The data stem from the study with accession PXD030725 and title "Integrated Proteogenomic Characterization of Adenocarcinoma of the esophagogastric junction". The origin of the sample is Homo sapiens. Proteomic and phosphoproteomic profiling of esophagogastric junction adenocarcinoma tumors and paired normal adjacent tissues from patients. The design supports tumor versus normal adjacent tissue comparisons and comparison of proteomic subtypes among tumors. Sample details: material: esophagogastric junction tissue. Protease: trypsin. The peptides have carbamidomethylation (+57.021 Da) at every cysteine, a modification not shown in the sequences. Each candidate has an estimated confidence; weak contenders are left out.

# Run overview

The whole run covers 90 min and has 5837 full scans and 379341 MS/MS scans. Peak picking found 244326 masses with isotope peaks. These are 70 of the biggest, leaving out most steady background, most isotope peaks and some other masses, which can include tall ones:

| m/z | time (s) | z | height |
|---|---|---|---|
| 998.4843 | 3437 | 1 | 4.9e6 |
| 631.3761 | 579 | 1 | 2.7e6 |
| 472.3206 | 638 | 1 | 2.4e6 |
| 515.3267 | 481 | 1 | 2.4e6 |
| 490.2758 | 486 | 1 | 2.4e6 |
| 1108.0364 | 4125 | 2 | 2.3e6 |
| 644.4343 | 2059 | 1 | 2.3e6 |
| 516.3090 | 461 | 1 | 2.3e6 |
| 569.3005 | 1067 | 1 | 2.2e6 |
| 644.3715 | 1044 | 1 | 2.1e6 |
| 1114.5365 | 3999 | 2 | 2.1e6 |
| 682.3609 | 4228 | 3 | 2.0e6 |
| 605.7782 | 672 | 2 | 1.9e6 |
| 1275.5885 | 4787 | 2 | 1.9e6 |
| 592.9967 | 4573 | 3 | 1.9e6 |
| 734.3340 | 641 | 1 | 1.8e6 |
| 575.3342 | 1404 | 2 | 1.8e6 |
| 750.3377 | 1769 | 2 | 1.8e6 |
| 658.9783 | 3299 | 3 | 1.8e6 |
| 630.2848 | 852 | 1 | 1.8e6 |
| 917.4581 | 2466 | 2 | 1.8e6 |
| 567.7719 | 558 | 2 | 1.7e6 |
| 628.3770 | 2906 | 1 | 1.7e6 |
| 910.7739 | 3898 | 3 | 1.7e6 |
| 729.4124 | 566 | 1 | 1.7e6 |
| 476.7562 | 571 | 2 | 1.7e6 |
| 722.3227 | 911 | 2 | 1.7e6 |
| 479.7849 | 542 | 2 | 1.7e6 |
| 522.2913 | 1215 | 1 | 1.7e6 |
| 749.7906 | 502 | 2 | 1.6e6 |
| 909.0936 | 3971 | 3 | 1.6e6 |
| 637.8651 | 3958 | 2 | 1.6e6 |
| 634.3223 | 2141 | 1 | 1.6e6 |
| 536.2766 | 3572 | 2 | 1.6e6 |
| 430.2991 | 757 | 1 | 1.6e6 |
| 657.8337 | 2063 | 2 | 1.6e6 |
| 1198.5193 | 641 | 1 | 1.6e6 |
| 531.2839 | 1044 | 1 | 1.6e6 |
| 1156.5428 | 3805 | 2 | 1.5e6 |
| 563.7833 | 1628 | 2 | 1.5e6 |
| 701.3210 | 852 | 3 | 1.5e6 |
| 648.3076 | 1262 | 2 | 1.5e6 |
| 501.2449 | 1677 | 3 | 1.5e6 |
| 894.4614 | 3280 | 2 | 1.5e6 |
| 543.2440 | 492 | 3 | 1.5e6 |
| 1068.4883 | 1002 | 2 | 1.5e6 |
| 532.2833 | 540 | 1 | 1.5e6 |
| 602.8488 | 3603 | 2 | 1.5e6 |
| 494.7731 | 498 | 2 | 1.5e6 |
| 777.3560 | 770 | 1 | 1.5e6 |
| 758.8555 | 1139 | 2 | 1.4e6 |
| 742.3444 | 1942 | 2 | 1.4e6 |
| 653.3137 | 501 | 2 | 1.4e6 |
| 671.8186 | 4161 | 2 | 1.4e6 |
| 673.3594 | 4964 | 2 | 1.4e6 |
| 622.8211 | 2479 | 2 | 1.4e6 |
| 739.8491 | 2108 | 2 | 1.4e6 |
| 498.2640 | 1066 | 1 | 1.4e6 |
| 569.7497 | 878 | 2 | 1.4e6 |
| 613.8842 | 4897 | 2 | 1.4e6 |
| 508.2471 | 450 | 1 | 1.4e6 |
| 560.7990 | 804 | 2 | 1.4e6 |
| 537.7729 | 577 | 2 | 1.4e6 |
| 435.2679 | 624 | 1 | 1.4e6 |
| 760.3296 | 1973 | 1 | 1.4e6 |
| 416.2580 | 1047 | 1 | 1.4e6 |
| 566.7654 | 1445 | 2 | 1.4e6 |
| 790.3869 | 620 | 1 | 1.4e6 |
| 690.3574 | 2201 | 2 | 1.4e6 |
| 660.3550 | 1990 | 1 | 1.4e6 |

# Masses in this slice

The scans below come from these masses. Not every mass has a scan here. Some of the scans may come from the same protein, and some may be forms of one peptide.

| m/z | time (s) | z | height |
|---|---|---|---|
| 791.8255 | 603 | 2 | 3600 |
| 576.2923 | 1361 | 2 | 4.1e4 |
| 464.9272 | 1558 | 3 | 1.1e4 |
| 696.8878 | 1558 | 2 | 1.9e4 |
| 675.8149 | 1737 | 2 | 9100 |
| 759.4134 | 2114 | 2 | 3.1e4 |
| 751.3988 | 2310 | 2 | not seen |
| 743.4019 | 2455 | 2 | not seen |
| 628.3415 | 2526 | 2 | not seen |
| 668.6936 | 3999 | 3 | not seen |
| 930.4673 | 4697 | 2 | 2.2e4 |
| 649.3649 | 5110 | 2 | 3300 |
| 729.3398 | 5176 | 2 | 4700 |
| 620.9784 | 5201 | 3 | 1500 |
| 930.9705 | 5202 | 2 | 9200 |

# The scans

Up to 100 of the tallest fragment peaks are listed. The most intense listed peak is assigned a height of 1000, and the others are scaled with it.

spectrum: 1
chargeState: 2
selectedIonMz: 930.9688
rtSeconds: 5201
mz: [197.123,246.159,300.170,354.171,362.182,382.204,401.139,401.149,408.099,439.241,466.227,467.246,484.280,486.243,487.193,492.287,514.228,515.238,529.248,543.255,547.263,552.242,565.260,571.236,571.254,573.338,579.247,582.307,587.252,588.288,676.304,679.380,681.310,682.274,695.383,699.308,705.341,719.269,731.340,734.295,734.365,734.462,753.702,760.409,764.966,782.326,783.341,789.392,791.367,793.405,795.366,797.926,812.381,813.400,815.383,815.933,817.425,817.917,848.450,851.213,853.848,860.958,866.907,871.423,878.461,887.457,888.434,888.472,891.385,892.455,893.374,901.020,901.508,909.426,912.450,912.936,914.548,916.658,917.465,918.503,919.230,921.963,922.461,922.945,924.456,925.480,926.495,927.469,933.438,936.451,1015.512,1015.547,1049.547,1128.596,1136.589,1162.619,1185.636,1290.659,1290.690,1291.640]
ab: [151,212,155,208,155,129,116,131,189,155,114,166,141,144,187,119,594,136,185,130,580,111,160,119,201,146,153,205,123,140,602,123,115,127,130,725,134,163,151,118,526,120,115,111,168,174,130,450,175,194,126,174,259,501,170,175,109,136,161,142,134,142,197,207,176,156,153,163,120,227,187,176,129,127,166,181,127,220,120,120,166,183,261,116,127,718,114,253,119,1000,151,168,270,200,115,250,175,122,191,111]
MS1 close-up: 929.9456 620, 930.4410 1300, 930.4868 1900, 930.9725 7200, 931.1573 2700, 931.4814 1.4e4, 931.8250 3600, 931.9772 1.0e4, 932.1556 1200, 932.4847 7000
Peptide matches:
1) PMGDLGQLLFLEWDAR | 99%
Identified fragments: 246.159: y2 +AR | 547.263: y4 +WD | 676.304: y5 +E | 789.392: y6 +L | 936.451: y7 +F | 1049.547: y8 +L | 1162.619: y9 +L | 1290.690: y10 +Q | 401.149: b4 | 514.228: b5 +L | 571.254: b6 +G | 699.308: b7 +Q | 812.381: b8 +L | 925.480: b9 +L | 1185.636: b11 +FL | 529.248: y4-H2O | 681.310: b7-H2O | 682.274: b7-NH3 | 795.366: b8-NH3 | 543.255: a6 | 921.963: prec-H2O^2 | 922.461: prec-NH3^2

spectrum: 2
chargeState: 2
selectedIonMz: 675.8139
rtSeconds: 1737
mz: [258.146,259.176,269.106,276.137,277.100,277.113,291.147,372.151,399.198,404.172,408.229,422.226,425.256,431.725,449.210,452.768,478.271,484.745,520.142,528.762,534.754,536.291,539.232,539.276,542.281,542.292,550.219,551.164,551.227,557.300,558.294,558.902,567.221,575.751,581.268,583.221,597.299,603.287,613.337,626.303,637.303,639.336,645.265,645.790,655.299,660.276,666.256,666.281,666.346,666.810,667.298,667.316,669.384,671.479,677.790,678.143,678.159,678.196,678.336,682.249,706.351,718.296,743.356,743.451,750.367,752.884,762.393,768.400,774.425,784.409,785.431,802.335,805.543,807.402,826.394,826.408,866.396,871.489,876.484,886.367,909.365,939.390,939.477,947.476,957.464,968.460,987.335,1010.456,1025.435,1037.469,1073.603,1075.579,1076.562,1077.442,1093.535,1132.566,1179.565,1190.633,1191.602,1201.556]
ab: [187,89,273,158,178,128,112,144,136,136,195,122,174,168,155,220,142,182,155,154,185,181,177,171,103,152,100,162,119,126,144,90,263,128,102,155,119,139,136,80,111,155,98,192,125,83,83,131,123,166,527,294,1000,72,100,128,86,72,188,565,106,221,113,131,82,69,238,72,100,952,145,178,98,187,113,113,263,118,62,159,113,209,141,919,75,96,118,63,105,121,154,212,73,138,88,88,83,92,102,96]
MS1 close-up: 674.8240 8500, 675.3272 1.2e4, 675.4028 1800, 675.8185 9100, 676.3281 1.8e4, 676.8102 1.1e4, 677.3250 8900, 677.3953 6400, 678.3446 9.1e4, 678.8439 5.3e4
Peptide matches:
1) CDKYDIMHLR | 98%
Identified fragments: 425.256: y3 +HLR | 669.384: y5 +IM | 784.409: y6 +D | 947.476: y7 +Y | 1075.579: y8 +K | 567.221: b4 | 682.249: b5 +D | 408.229: y3-NH3 | 539.276: y4-NH3 | 666.810: prec-H2O^2 | 667.298: prec-NH3^2

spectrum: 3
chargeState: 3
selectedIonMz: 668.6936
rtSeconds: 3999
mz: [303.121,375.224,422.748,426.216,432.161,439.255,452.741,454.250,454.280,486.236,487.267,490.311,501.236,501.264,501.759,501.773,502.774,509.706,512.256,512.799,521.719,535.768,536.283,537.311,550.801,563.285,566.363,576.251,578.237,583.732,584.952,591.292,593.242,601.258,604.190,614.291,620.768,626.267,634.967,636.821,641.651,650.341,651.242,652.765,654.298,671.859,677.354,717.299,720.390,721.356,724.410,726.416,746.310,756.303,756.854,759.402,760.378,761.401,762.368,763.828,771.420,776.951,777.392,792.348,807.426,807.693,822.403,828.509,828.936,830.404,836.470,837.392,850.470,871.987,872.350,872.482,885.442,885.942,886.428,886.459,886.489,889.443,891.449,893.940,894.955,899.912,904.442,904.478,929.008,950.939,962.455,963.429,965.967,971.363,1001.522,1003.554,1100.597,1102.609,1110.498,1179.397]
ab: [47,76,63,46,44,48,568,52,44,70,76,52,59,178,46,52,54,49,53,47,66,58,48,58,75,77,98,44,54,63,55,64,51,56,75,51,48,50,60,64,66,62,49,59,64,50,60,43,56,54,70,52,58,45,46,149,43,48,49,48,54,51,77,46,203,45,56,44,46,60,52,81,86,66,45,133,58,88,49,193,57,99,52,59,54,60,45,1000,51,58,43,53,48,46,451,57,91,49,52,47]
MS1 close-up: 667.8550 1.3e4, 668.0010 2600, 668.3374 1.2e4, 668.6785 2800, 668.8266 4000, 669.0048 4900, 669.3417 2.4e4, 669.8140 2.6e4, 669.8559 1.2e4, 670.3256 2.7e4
Peptide matches:
1) FSAEKPVIEVPSMTILDK | 99%
Identified fragments: 375.224: y3 +LDK | 720.390: y6 +MTI | 807.426: y7 +S | 904.478: y8 +P | 452.741: y8^2 | 1003.554: y9 +V | 929.008: y17^2 | 563.285: b5 | 759.402: b7 +PV | 872.482: b8 +I | 1001.522: b9 +E | 501.264: b9^2 | 1100.597: b10 +V | 550.801: b10^2 | 871.987: b16^2 | 886.459: y8-H2O | 776.951: y14-NH3^2 | 439.255: internal PVIE

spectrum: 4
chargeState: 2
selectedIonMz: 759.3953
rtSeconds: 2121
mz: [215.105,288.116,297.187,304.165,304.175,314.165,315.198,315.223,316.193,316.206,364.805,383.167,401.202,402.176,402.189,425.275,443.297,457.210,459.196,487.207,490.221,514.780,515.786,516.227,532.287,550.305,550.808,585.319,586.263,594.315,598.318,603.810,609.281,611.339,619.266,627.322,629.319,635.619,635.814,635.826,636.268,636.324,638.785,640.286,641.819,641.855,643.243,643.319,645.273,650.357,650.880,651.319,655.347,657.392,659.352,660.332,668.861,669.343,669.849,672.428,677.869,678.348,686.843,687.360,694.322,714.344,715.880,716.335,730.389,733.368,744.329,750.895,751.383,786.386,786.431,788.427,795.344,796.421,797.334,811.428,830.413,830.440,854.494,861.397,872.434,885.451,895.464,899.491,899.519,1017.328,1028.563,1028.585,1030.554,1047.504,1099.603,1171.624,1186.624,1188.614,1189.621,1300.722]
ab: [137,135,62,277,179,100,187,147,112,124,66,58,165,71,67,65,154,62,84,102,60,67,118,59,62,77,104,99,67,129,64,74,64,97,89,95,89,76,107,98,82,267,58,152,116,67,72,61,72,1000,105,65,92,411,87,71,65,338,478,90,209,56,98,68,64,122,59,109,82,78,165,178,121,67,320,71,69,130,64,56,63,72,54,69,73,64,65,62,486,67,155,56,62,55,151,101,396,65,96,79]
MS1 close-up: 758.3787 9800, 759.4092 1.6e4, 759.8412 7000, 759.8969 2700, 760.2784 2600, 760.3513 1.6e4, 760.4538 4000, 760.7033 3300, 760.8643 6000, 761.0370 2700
Peptide matches:
1) W[+31.9898]LSAEIEDVKPAK | 90%
Identified fragments: 315.198: y3 +PAK | 443.297: y4 +K | 657.392: y6 +DV | 786.431: y7 +E | 899.519: y8 +I | 1028.563: y9 +E | 514.780: y9^2 | 1099.603: y10 +A | 550.305: y10^2 | 1186.624: y11 +S | 650.357: y12^2 +L | 490.221: b4 | 619.266: b5 +E | 861.397: b7 +IE | 641.855: y12-NH3^2 | 714.344: b6-H2O | 641.819: b11-H2O^2 | 304.165: a2 | 750.895: prec-NH3^2 | 288.116: internal SAE | 401.202: internal LSAE | 550.808: y10^2 iso1

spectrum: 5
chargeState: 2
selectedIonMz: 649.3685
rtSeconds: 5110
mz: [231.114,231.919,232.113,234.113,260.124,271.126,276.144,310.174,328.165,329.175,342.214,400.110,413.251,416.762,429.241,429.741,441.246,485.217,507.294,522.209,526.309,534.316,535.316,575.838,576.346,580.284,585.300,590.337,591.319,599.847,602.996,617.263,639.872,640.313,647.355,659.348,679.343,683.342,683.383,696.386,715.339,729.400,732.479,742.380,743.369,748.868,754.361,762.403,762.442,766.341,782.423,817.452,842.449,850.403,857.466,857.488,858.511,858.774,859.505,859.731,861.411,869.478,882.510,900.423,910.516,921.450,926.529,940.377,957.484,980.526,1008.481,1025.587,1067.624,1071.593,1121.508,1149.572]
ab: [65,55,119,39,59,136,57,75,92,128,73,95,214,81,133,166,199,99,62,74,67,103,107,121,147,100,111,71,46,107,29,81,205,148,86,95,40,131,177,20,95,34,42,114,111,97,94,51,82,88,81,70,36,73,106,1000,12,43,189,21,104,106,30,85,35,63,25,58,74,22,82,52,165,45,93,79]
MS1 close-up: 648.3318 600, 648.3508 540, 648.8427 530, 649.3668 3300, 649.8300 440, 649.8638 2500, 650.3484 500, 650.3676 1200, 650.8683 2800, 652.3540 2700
Peptide matches:
1) [+26.0157]-FGPIPLGSLGWK | 35%
Identified fragments: 590.337: y5 | 647.355: y6 +G | 857.488: y8 +PL | 429.241: y8^2 | 1067.624: y10 +PI | 534.316: y10^2 | 231.114: b2 +[+26.0157]-FG | 328.165: b3 +P | 441.246: b4 +I

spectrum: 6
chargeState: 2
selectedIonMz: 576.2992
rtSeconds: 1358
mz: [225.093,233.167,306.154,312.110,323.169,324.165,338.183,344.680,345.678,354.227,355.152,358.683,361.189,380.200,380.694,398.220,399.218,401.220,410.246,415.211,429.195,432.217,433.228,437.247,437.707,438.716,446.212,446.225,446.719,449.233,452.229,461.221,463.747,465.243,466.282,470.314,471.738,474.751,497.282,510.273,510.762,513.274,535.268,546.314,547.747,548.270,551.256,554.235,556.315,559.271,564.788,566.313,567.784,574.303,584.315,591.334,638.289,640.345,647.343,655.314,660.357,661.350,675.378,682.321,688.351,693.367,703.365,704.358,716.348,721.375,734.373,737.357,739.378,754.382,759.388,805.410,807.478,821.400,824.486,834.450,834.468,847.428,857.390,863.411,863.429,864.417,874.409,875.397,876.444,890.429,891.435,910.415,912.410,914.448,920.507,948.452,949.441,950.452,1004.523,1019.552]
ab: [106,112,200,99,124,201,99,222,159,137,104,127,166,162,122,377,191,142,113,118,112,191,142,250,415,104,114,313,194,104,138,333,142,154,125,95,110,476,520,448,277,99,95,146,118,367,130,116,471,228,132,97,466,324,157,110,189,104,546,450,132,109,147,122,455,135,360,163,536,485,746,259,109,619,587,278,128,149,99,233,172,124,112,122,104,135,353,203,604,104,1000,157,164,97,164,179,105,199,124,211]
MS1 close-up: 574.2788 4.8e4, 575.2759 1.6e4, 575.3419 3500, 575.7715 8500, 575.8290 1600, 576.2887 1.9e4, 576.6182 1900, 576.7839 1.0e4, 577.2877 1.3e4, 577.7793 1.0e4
Peptide matches:
1) FIHVSHLNAN | 99%
Identified fragments: 655.314: y6 | 754.382: y7 +V | 891.435: y8 +H | 446.225: y8^2 | 1004.523: y9 +I | 398.220: b3 +FIH | 497.282: b4 +V | 584.315: b5 +S | 721.375: b6 +H | 361.189: b6^2 | 834.468: b7 +L | 474.751: b8^2 +N | 1019.552: b9 +A | 510.273: b9^2 | 551.256: y5-NH3 | 638.289: y6-NH3 | 737.357: y7-NH3 | 874.409: y8-NH3 | 437.707: y8-NH3^2 | 566.313: b5-H2O | 703.365: b6-H2O | 233.167: a2 | 567.784: prec-NH3^2 | 306.154: internal HVS-H2O | 324.165: internal HVS | 338.183: internal SHL | 437.247: internal IHVS | 461.221: internal HVSH

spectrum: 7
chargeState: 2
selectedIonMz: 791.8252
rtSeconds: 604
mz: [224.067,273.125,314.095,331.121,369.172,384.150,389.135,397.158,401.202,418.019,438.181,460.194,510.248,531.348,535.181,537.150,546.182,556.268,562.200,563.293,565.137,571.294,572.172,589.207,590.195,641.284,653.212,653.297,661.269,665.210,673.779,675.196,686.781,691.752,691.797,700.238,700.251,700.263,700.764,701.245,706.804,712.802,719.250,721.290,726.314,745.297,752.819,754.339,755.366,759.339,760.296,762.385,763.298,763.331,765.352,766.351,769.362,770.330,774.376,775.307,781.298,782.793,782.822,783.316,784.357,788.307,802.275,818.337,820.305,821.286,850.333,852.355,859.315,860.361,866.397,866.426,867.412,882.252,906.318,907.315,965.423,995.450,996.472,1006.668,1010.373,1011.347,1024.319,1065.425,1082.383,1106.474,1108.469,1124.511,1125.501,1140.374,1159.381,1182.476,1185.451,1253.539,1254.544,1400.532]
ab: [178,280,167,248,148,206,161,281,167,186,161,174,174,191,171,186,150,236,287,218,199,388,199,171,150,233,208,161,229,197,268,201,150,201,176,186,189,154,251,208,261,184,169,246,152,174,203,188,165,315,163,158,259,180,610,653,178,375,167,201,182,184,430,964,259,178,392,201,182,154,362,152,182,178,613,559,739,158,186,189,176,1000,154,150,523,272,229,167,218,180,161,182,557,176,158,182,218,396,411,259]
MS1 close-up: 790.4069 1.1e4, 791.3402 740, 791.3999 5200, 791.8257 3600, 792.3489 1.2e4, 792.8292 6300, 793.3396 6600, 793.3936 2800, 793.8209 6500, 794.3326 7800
Peptide matches:
1) ALSETACEDSEENK | 90%
Identified fragments: 721.290: y6 | 850.333: y7 +E | 1010.373: y8 +C | 1182.476: y10 +TA | 401.202: b4 | 782.822: prec-H2O^2 | 783.316: prec-NH3^2
Further peaks fit a co-eluting peptide: SNEEEETSDSSLEK (2+), giving 331.121: b3 | 589.207: b5 | 995.450: y9 | 1253.539: y11

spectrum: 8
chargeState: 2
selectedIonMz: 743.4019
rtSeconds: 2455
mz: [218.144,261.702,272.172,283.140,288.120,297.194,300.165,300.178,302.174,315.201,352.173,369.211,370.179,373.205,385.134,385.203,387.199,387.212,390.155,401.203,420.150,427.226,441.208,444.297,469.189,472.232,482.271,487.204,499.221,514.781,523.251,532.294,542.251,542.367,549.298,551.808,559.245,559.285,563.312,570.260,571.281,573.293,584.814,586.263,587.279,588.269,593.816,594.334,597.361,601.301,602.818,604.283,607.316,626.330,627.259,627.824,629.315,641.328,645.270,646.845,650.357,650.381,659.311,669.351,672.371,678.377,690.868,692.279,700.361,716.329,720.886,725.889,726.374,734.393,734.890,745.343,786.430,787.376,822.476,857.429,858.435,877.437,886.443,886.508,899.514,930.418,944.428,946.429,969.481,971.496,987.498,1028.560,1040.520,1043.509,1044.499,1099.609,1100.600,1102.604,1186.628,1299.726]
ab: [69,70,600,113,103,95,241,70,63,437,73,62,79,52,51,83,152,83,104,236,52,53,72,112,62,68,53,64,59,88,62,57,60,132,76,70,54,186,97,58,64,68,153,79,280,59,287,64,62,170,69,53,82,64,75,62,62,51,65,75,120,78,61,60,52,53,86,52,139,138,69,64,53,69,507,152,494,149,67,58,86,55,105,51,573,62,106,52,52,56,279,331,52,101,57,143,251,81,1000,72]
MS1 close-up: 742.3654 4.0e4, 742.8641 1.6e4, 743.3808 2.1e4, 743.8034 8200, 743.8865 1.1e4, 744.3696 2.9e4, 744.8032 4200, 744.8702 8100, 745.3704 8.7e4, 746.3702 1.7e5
Against scan 4, this peptide measures about 31.99 Da lighter. The peaks in common include that scan's y3, y7, y8, y9, y9^2, y11 and y12^2. Moved by the same mass: that scan's b5 to 587.279.
Peptide matches:
1) WLSAEIEDVKPAK | 99%
Identified fragments: 315.201: y3 +PAK | 542.367: y5 +VK | 786.430: y7 +ED | 899.514: y8 +I | 1028.560: y9 +E | 514.781: y9^2 | 1186.628: y11 +SA | 593.816: y11^2 | 650.357: y12^2 +L | 300.165: b2 +WL | 387.199: b3 +S | 587.279: b5 +AE | 700.361: b6 +I | 944.428: b8 +ED | 1043.509: b9 +V | 385.203: y7-NH3^2 | 584.814: y11-H2O^2 | 272.172: a2 | 559.285: a5 | 672.371: a6 | 734.393: prec-H2O^2 | 734.890: prec-NH3^2 | 401.203: internal LSAE | 487.204: internal EIED

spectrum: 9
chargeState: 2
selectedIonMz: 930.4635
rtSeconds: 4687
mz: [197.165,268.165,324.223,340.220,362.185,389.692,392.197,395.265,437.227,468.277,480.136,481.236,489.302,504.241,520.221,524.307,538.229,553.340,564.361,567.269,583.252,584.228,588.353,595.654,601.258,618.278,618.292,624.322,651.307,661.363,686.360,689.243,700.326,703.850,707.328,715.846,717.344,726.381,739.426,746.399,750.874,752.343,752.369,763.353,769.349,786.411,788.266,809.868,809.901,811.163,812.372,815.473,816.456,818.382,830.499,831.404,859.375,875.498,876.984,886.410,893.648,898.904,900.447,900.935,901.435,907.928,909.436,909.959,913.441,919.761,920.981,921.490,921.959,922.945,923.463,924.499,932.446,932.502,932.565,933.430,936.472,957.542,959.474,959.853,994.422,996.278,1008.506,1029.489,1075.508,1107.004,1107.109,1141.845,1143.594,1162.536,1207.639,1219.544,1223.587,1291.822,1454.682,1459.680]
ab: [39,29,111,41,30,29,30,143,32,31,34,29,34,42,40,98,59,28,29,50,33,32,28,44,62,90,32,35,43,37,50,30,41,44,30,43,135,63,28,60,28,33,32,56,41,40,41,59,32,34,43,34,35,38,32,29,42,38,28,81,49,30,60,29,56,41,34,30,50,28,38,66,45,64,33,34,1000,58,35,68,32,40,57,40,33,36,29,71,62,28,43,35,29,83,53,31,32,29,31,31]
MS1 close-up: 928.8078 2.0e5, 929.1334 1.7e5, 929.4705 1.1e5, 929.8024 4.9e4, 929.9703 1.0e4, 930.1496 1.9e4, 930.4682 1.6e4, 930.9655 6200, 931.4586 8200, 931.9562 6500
Peptide matches: no peptide assigned

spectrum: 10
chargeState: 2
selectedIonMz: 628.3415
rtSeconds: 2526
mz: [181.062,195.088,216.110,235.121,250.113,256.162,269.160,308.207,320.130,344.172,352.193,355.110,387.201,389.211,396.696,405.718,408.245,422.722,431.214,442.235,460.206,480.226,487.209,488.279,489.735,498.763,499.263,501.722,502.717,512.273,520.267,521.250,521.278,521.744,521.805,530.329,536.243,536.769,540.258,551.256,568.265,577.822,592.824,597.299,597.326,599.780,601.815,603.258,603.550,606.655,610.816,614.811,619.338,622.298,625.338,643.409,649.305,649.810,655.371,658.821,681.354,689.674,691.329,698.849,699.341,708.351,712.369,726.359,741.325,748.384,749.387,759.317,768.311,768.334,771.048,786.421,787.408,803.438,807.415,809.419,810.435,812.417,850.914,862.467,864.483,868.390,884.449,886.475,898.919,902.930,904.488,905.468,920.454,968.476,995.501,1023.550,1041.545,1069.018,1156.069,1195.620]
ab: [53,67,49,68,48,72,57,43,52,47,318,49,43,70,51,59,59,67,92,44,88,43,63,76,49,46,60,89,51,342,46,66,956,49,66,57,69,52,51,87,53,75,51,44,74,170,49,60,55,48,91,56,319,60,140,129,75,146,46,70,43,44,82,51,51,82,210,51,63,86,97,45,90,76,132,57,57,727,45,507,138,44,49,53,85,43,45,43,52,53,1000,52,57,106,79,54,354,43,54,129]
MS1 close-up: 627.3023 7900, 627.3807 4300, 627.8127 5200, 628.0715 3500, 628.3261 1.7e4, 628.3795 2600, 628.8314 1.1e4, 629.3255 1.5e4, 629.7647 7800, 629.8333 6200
Peptide matches:
1) TLHTCLELLR | 99%
Identified fragments: 530.329: y4 | 643.409: y5 +L | 803.438: y6 +C | 904.488: y7 +T | 1041.545: y8 +H | 521.278: y8^2 | 577.822: y9^2 +L | 352.193: b3 +TLH | 726.359: b6 +TCL | 968.476: b8 +EL | 786.421: y6-NH3 | 886.475: y7-H2O | 1023.550: y8-H2O | 512.273: y8-H2O^2 | 708.351: b6-H2O | 619.338: prec-H2O^2

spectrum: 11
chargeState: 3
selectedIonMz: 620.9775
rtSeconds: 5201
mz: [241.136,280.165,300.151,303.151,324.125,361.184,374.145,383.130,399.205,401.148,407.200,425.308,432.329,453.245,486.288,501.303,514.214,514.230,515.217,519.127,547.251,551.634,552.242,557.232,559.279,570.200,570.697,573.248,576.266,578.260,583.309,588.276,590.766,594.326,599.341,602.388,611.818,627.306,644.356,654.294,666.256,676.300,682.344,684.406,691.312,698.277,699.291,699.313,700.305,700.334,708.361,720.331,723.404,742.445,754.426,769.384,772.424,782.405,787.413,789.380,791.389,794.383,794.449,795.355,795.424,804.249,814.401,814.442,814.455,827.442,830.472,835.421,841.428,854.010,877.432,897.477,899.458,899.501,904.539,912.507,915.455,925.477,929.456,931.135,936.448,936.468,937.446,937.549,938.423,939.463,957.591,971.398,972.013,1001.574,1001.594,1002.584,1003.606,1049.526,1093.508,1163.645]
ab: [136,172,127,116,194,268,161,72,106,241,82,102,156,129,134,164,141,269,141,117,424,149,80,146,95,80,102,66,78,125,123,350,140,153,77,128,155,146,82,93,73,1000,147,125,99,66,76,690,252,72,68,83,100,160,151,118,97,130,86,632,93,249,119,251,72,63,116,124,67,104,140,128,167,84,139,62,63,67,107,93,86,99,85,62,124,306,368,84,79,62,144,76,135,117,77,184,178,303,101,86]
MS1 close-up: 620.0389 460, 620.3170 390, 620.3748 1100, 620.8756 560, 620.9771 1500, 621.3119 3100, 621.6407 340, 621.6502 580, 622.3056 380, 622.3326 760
Same neutral mass as scan 1, at another charge and at about the same time. The peaks in common include that scan's b5, b7, b9, y4, y5, y6, y7 and y8.
Peptide matches:
1) PMGDLGQLLFLEWDAR | 99%
Identified fragments: 361.184: y3 +DAR | 547.251: y4 +W | 676.300: y5 +E | 789.380: y6 +L | 936.448: y7 +F | 1049.526: y8 +L | 401.148: b4 | 514.230: b5 +L | 699.313: b7 +GQ | 925.477: b9 +LL | 383.130: b4-H2O | 794.383: b8-H2O | 795.355: b8-NH3 | 897.477: a9

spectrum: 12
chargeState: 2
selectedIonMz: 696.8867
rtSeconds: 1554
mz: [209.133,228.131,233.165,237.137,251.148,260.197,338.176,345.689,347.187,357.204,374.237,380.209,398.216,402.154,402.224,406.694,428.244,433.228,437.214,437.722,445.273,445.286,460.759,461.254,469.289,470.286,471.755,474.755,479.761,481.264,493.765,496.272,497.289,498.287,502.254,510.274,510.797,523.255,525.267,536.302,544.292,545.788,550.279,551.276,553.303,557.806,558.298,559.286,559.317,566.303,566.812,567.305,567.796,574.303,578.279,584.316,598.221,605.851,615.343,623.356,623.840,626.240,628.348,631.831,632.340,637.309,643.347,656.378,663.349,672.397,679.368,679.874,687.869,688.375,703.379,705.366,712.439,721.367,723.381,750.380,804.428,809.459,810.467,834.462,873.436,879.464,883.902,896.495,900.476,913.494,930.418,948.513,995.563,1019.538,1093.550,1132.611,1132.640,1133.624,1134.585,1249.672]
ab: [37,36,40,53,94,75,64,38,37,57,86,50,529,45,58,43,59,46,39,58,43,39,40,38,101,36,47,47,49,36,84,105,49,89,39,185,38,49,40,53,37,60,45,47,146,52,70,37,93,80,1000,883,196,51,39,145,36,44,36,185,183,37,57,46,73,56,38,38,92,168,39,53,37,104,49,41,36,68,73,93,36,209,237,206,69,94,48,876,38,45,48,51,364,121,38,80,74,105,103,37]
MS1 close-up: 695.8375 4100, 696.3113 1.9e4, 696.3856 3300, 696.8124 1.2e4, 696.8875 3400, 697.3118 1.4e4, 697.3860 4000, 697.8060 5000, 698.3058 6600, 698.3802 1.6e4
Relative to scan 6, this peptide measures about 241.17 Da heavier. Shared peaks include scan 6's b3, b4, b5, b6, b7, b8^2, b9 and b9^2. Moved by the same mass, divided by the ion's charge: scan 6's y6 to 896.495 (y8 here), y7 to 995.563 (y9 here), y8 to 1132.611 (y10 here), y8^2 to 566.812 (y10^2 here).
Peptide matches:
1) FIHVSHLNANIK | 99%
Identified fragments: 260.197: y2 +IK | 374.237: y3 +N | 445.273: y4 +A | 559.317: y5 +N | 672.397: y6 +L | 809.459: y7 +H | 896.495: y8 +S | 995.563: y9 +V | 498.287: y9^2 | 1132.611: y10 +H | 566.812: y10^2 | 623.356: y11^2 +I | 398.216: b3 +FIH | 497.289: b4 +V | 584.316: b5 +S | 721.367: b6 +H | 834.462: b7 +L | 948.513: b8 +N | 474.755: b8^2 | 1019.538: b9 +A | 510.274: b9^2 | 567.305: b10^2 +N | 623.840: b11^2 +I | 428.244: y4-NH3 | 879.464: y8-NH3 | 557.806: y10-H2O^2 | 380.209: b3-H2O | 566.303: b5-H2O | 703.379: b6-H2O | 558.298: b10-H2O^2 | 233.165: a2 | 469.289: a4 | 688.375: prec-NH3^2 | 251.148: internal IH | 1133.624: y10 iso1

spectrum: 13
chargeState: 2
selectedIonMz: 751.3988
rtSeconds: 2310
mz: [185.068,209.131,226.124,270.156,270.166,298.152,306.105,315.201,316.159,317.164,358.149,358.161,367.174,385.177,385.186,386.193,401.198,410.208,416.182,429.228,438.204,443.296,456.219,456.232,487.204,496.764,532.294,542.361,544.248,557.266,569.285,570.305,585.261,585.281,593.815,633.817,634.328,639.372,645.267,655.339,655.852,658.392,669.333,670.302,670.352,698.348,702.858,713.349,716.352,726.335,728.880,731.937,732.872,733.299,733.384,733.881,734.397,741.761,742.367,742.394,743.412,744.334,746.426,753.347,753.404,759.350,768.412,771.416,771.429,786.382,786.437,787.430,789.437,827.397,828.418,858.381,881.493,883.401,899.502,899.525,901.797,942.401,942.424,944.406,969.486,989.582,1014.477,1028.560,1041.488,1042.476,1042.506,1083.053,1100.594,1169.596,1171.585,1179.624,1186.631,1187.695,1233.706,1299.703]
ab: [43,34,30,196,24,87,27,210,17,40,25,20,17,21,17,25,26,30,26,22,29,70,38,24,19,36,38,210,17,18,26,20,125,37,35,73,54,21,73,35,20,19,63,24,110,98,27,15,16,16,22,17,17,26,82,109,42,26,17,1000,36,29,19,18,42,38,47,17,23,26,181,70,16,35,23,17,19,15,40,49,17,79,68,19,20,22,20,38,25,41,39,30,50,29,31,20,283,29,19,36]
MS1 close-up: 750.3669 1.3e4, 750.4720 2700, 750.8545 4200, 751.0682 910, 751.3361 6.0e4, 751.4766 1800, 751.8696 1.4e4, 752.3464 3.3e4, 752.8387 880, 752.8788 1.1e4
Against scan 8, the neutral mass is about 15.99 Da heavier. Shared peaks include that scan's y3, y5, y7, y8, y9, y11 and y11^2. Shifted by that mass: scan 8's b2 to 316.159, b6 to 716.352.
Peptide matches:
1) W[+15.9949]LSAEIEDVKPAK | 90%
Identified fragments: 315.201: y3 +PAK | 443.296: y4 +K | 542.361: y5 +V | 786.437: y7 +ED | 899.525: y8 +I | 1028.560: y9 +E | 1186.631: y11 +SA | 593.815: y11^2 | 1299.703: y12 +L | 316.159: b2 +W[+15.9949]L | 716.352: b6 | 639.372: y6-H2O | 768.412: y7-H2O | 881.493: y8-H2O | 298.152: b2-H2O | 385.186: b3-H2O | 456.219: b4-H2O | 585.261: b5-H2O | 698.348: b6-H2O | 827.397: b7-H2O | 942.424: b8-H2O | 1041.488: b9-H2O | 1169.596: b10-H2O | 633.817: b11-H2O^2 | 669.333: b12-H2O^2 | 742.394: prec-H2O^2 | 358.161: internal IED | 487.204: internal EIED

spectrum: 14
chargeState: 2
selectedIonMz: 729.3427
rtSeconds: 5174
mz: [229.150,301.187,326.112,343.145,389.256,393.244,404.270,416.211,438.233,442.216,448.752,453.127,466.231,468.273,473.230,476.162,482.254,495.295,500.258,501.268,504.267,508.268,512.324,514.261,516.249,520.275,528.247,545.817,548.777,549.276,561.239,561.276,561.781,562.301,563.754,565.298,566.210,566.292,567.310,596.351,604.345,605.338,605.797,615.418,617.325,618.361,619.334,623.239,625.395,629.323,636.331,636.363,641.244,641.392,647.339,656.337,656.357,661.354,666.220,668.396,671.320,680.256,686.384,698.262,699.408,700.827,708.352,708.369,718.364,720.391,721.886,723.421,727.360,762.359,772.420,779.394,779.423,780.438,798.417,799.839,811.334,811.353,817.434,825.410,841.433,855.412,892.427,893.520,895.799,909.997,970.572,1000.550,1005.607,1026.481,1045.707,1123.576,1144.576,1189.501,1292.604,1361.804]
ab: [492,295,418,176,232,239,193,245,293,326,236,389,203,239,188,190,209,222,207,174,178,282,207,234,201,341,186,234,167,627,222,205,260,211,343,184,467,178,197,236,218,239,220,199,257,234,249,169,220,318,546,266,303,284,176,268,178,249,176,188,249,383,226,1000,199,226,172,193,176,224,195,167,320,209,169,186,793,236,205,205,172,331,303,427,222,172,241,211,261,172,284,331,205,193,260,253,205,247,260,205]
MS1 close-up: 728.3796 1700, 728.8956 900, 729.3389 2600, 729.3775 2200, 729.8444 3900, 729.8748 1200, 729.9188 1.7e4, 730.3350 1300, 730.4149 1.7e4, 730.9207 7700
Peptide matches:
1) VGLFTEIGPMSCF | 75%
Identified fragments: 326.112: y2 +CF | 641.244: y5 +PMS | 698.262: y6 +G | 811.353: y7 +I | 647.339: b6 | 817.434: b8 +IG | 1292.604: b12 | 623.239: y5-H2O | 680.256: y6-H2O | 629.323: b6-H2O

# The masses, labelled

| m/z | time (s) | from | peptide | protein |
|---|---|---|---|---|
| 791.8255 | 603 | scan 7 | ALSETACEDSEENK | LRRC8D |
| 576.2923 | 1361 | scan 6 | FIHVSHLNAN | NDUFA9 |
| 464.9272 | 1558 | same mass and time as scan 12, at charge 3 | FIHVSHLNANIK | NDUFA9 |
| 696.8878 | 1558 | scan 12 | FIHVSHLNANIK | NDUFA9 |
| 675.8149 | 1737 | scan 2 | CDKYDIMHLR | NDUFA9 |
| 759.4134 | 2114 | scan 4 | W[+31.9898]LSAEIEDVKPAK | NDUFA9 |
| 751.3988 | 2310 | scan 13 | W[+15.9949]LSAEIEDVKPAK | NDUFA9 |
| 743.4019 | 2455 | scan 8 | WLSAEIEDVKPAK | NDUFA9 |
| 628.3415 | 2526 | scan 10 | TLHTCLELLR | MRE11 |
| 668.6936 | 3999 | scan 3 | FSAEKPVIEVPSMTILDK | LRRC8D |
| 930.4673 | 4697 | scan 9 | not assigned | - |
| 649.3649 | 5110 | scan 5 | [+26.0157]-FGPIPLGSLGWK (only a guess) | NDUFA9, if the peptide is right |
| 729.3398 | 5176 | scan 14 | VGLFTEIGPMSCF (uncertain) | POLR2G, if the peptide is right |
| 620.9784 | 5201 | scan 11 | PMGDLGQLLFLEWDAR | NDUFA9 |
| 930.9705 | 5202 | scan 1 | PMGDLGQLLFLEWDAR | NDUFA9 |

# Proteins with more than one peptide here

- Scans 1, 2, 4, 6, 8, 11, 12 and 13: 5 peptides of NADH dehydrogenase [ubiquinone] 1 alpha subcomplex subunit 9, mitochondrial (NDUFA9, Q16795). These scans cover residues 86-111, 164-175 and 361-373 of its 377 residues. Scan 5 may belong here too.
- Scans 3 and 7: 2 peptides of Volume-regulated anion channel subunit LRRC8D (LRRC8D, Q7L1W4). These scans cover residues 212-225 and 261-278 of its 858 residues.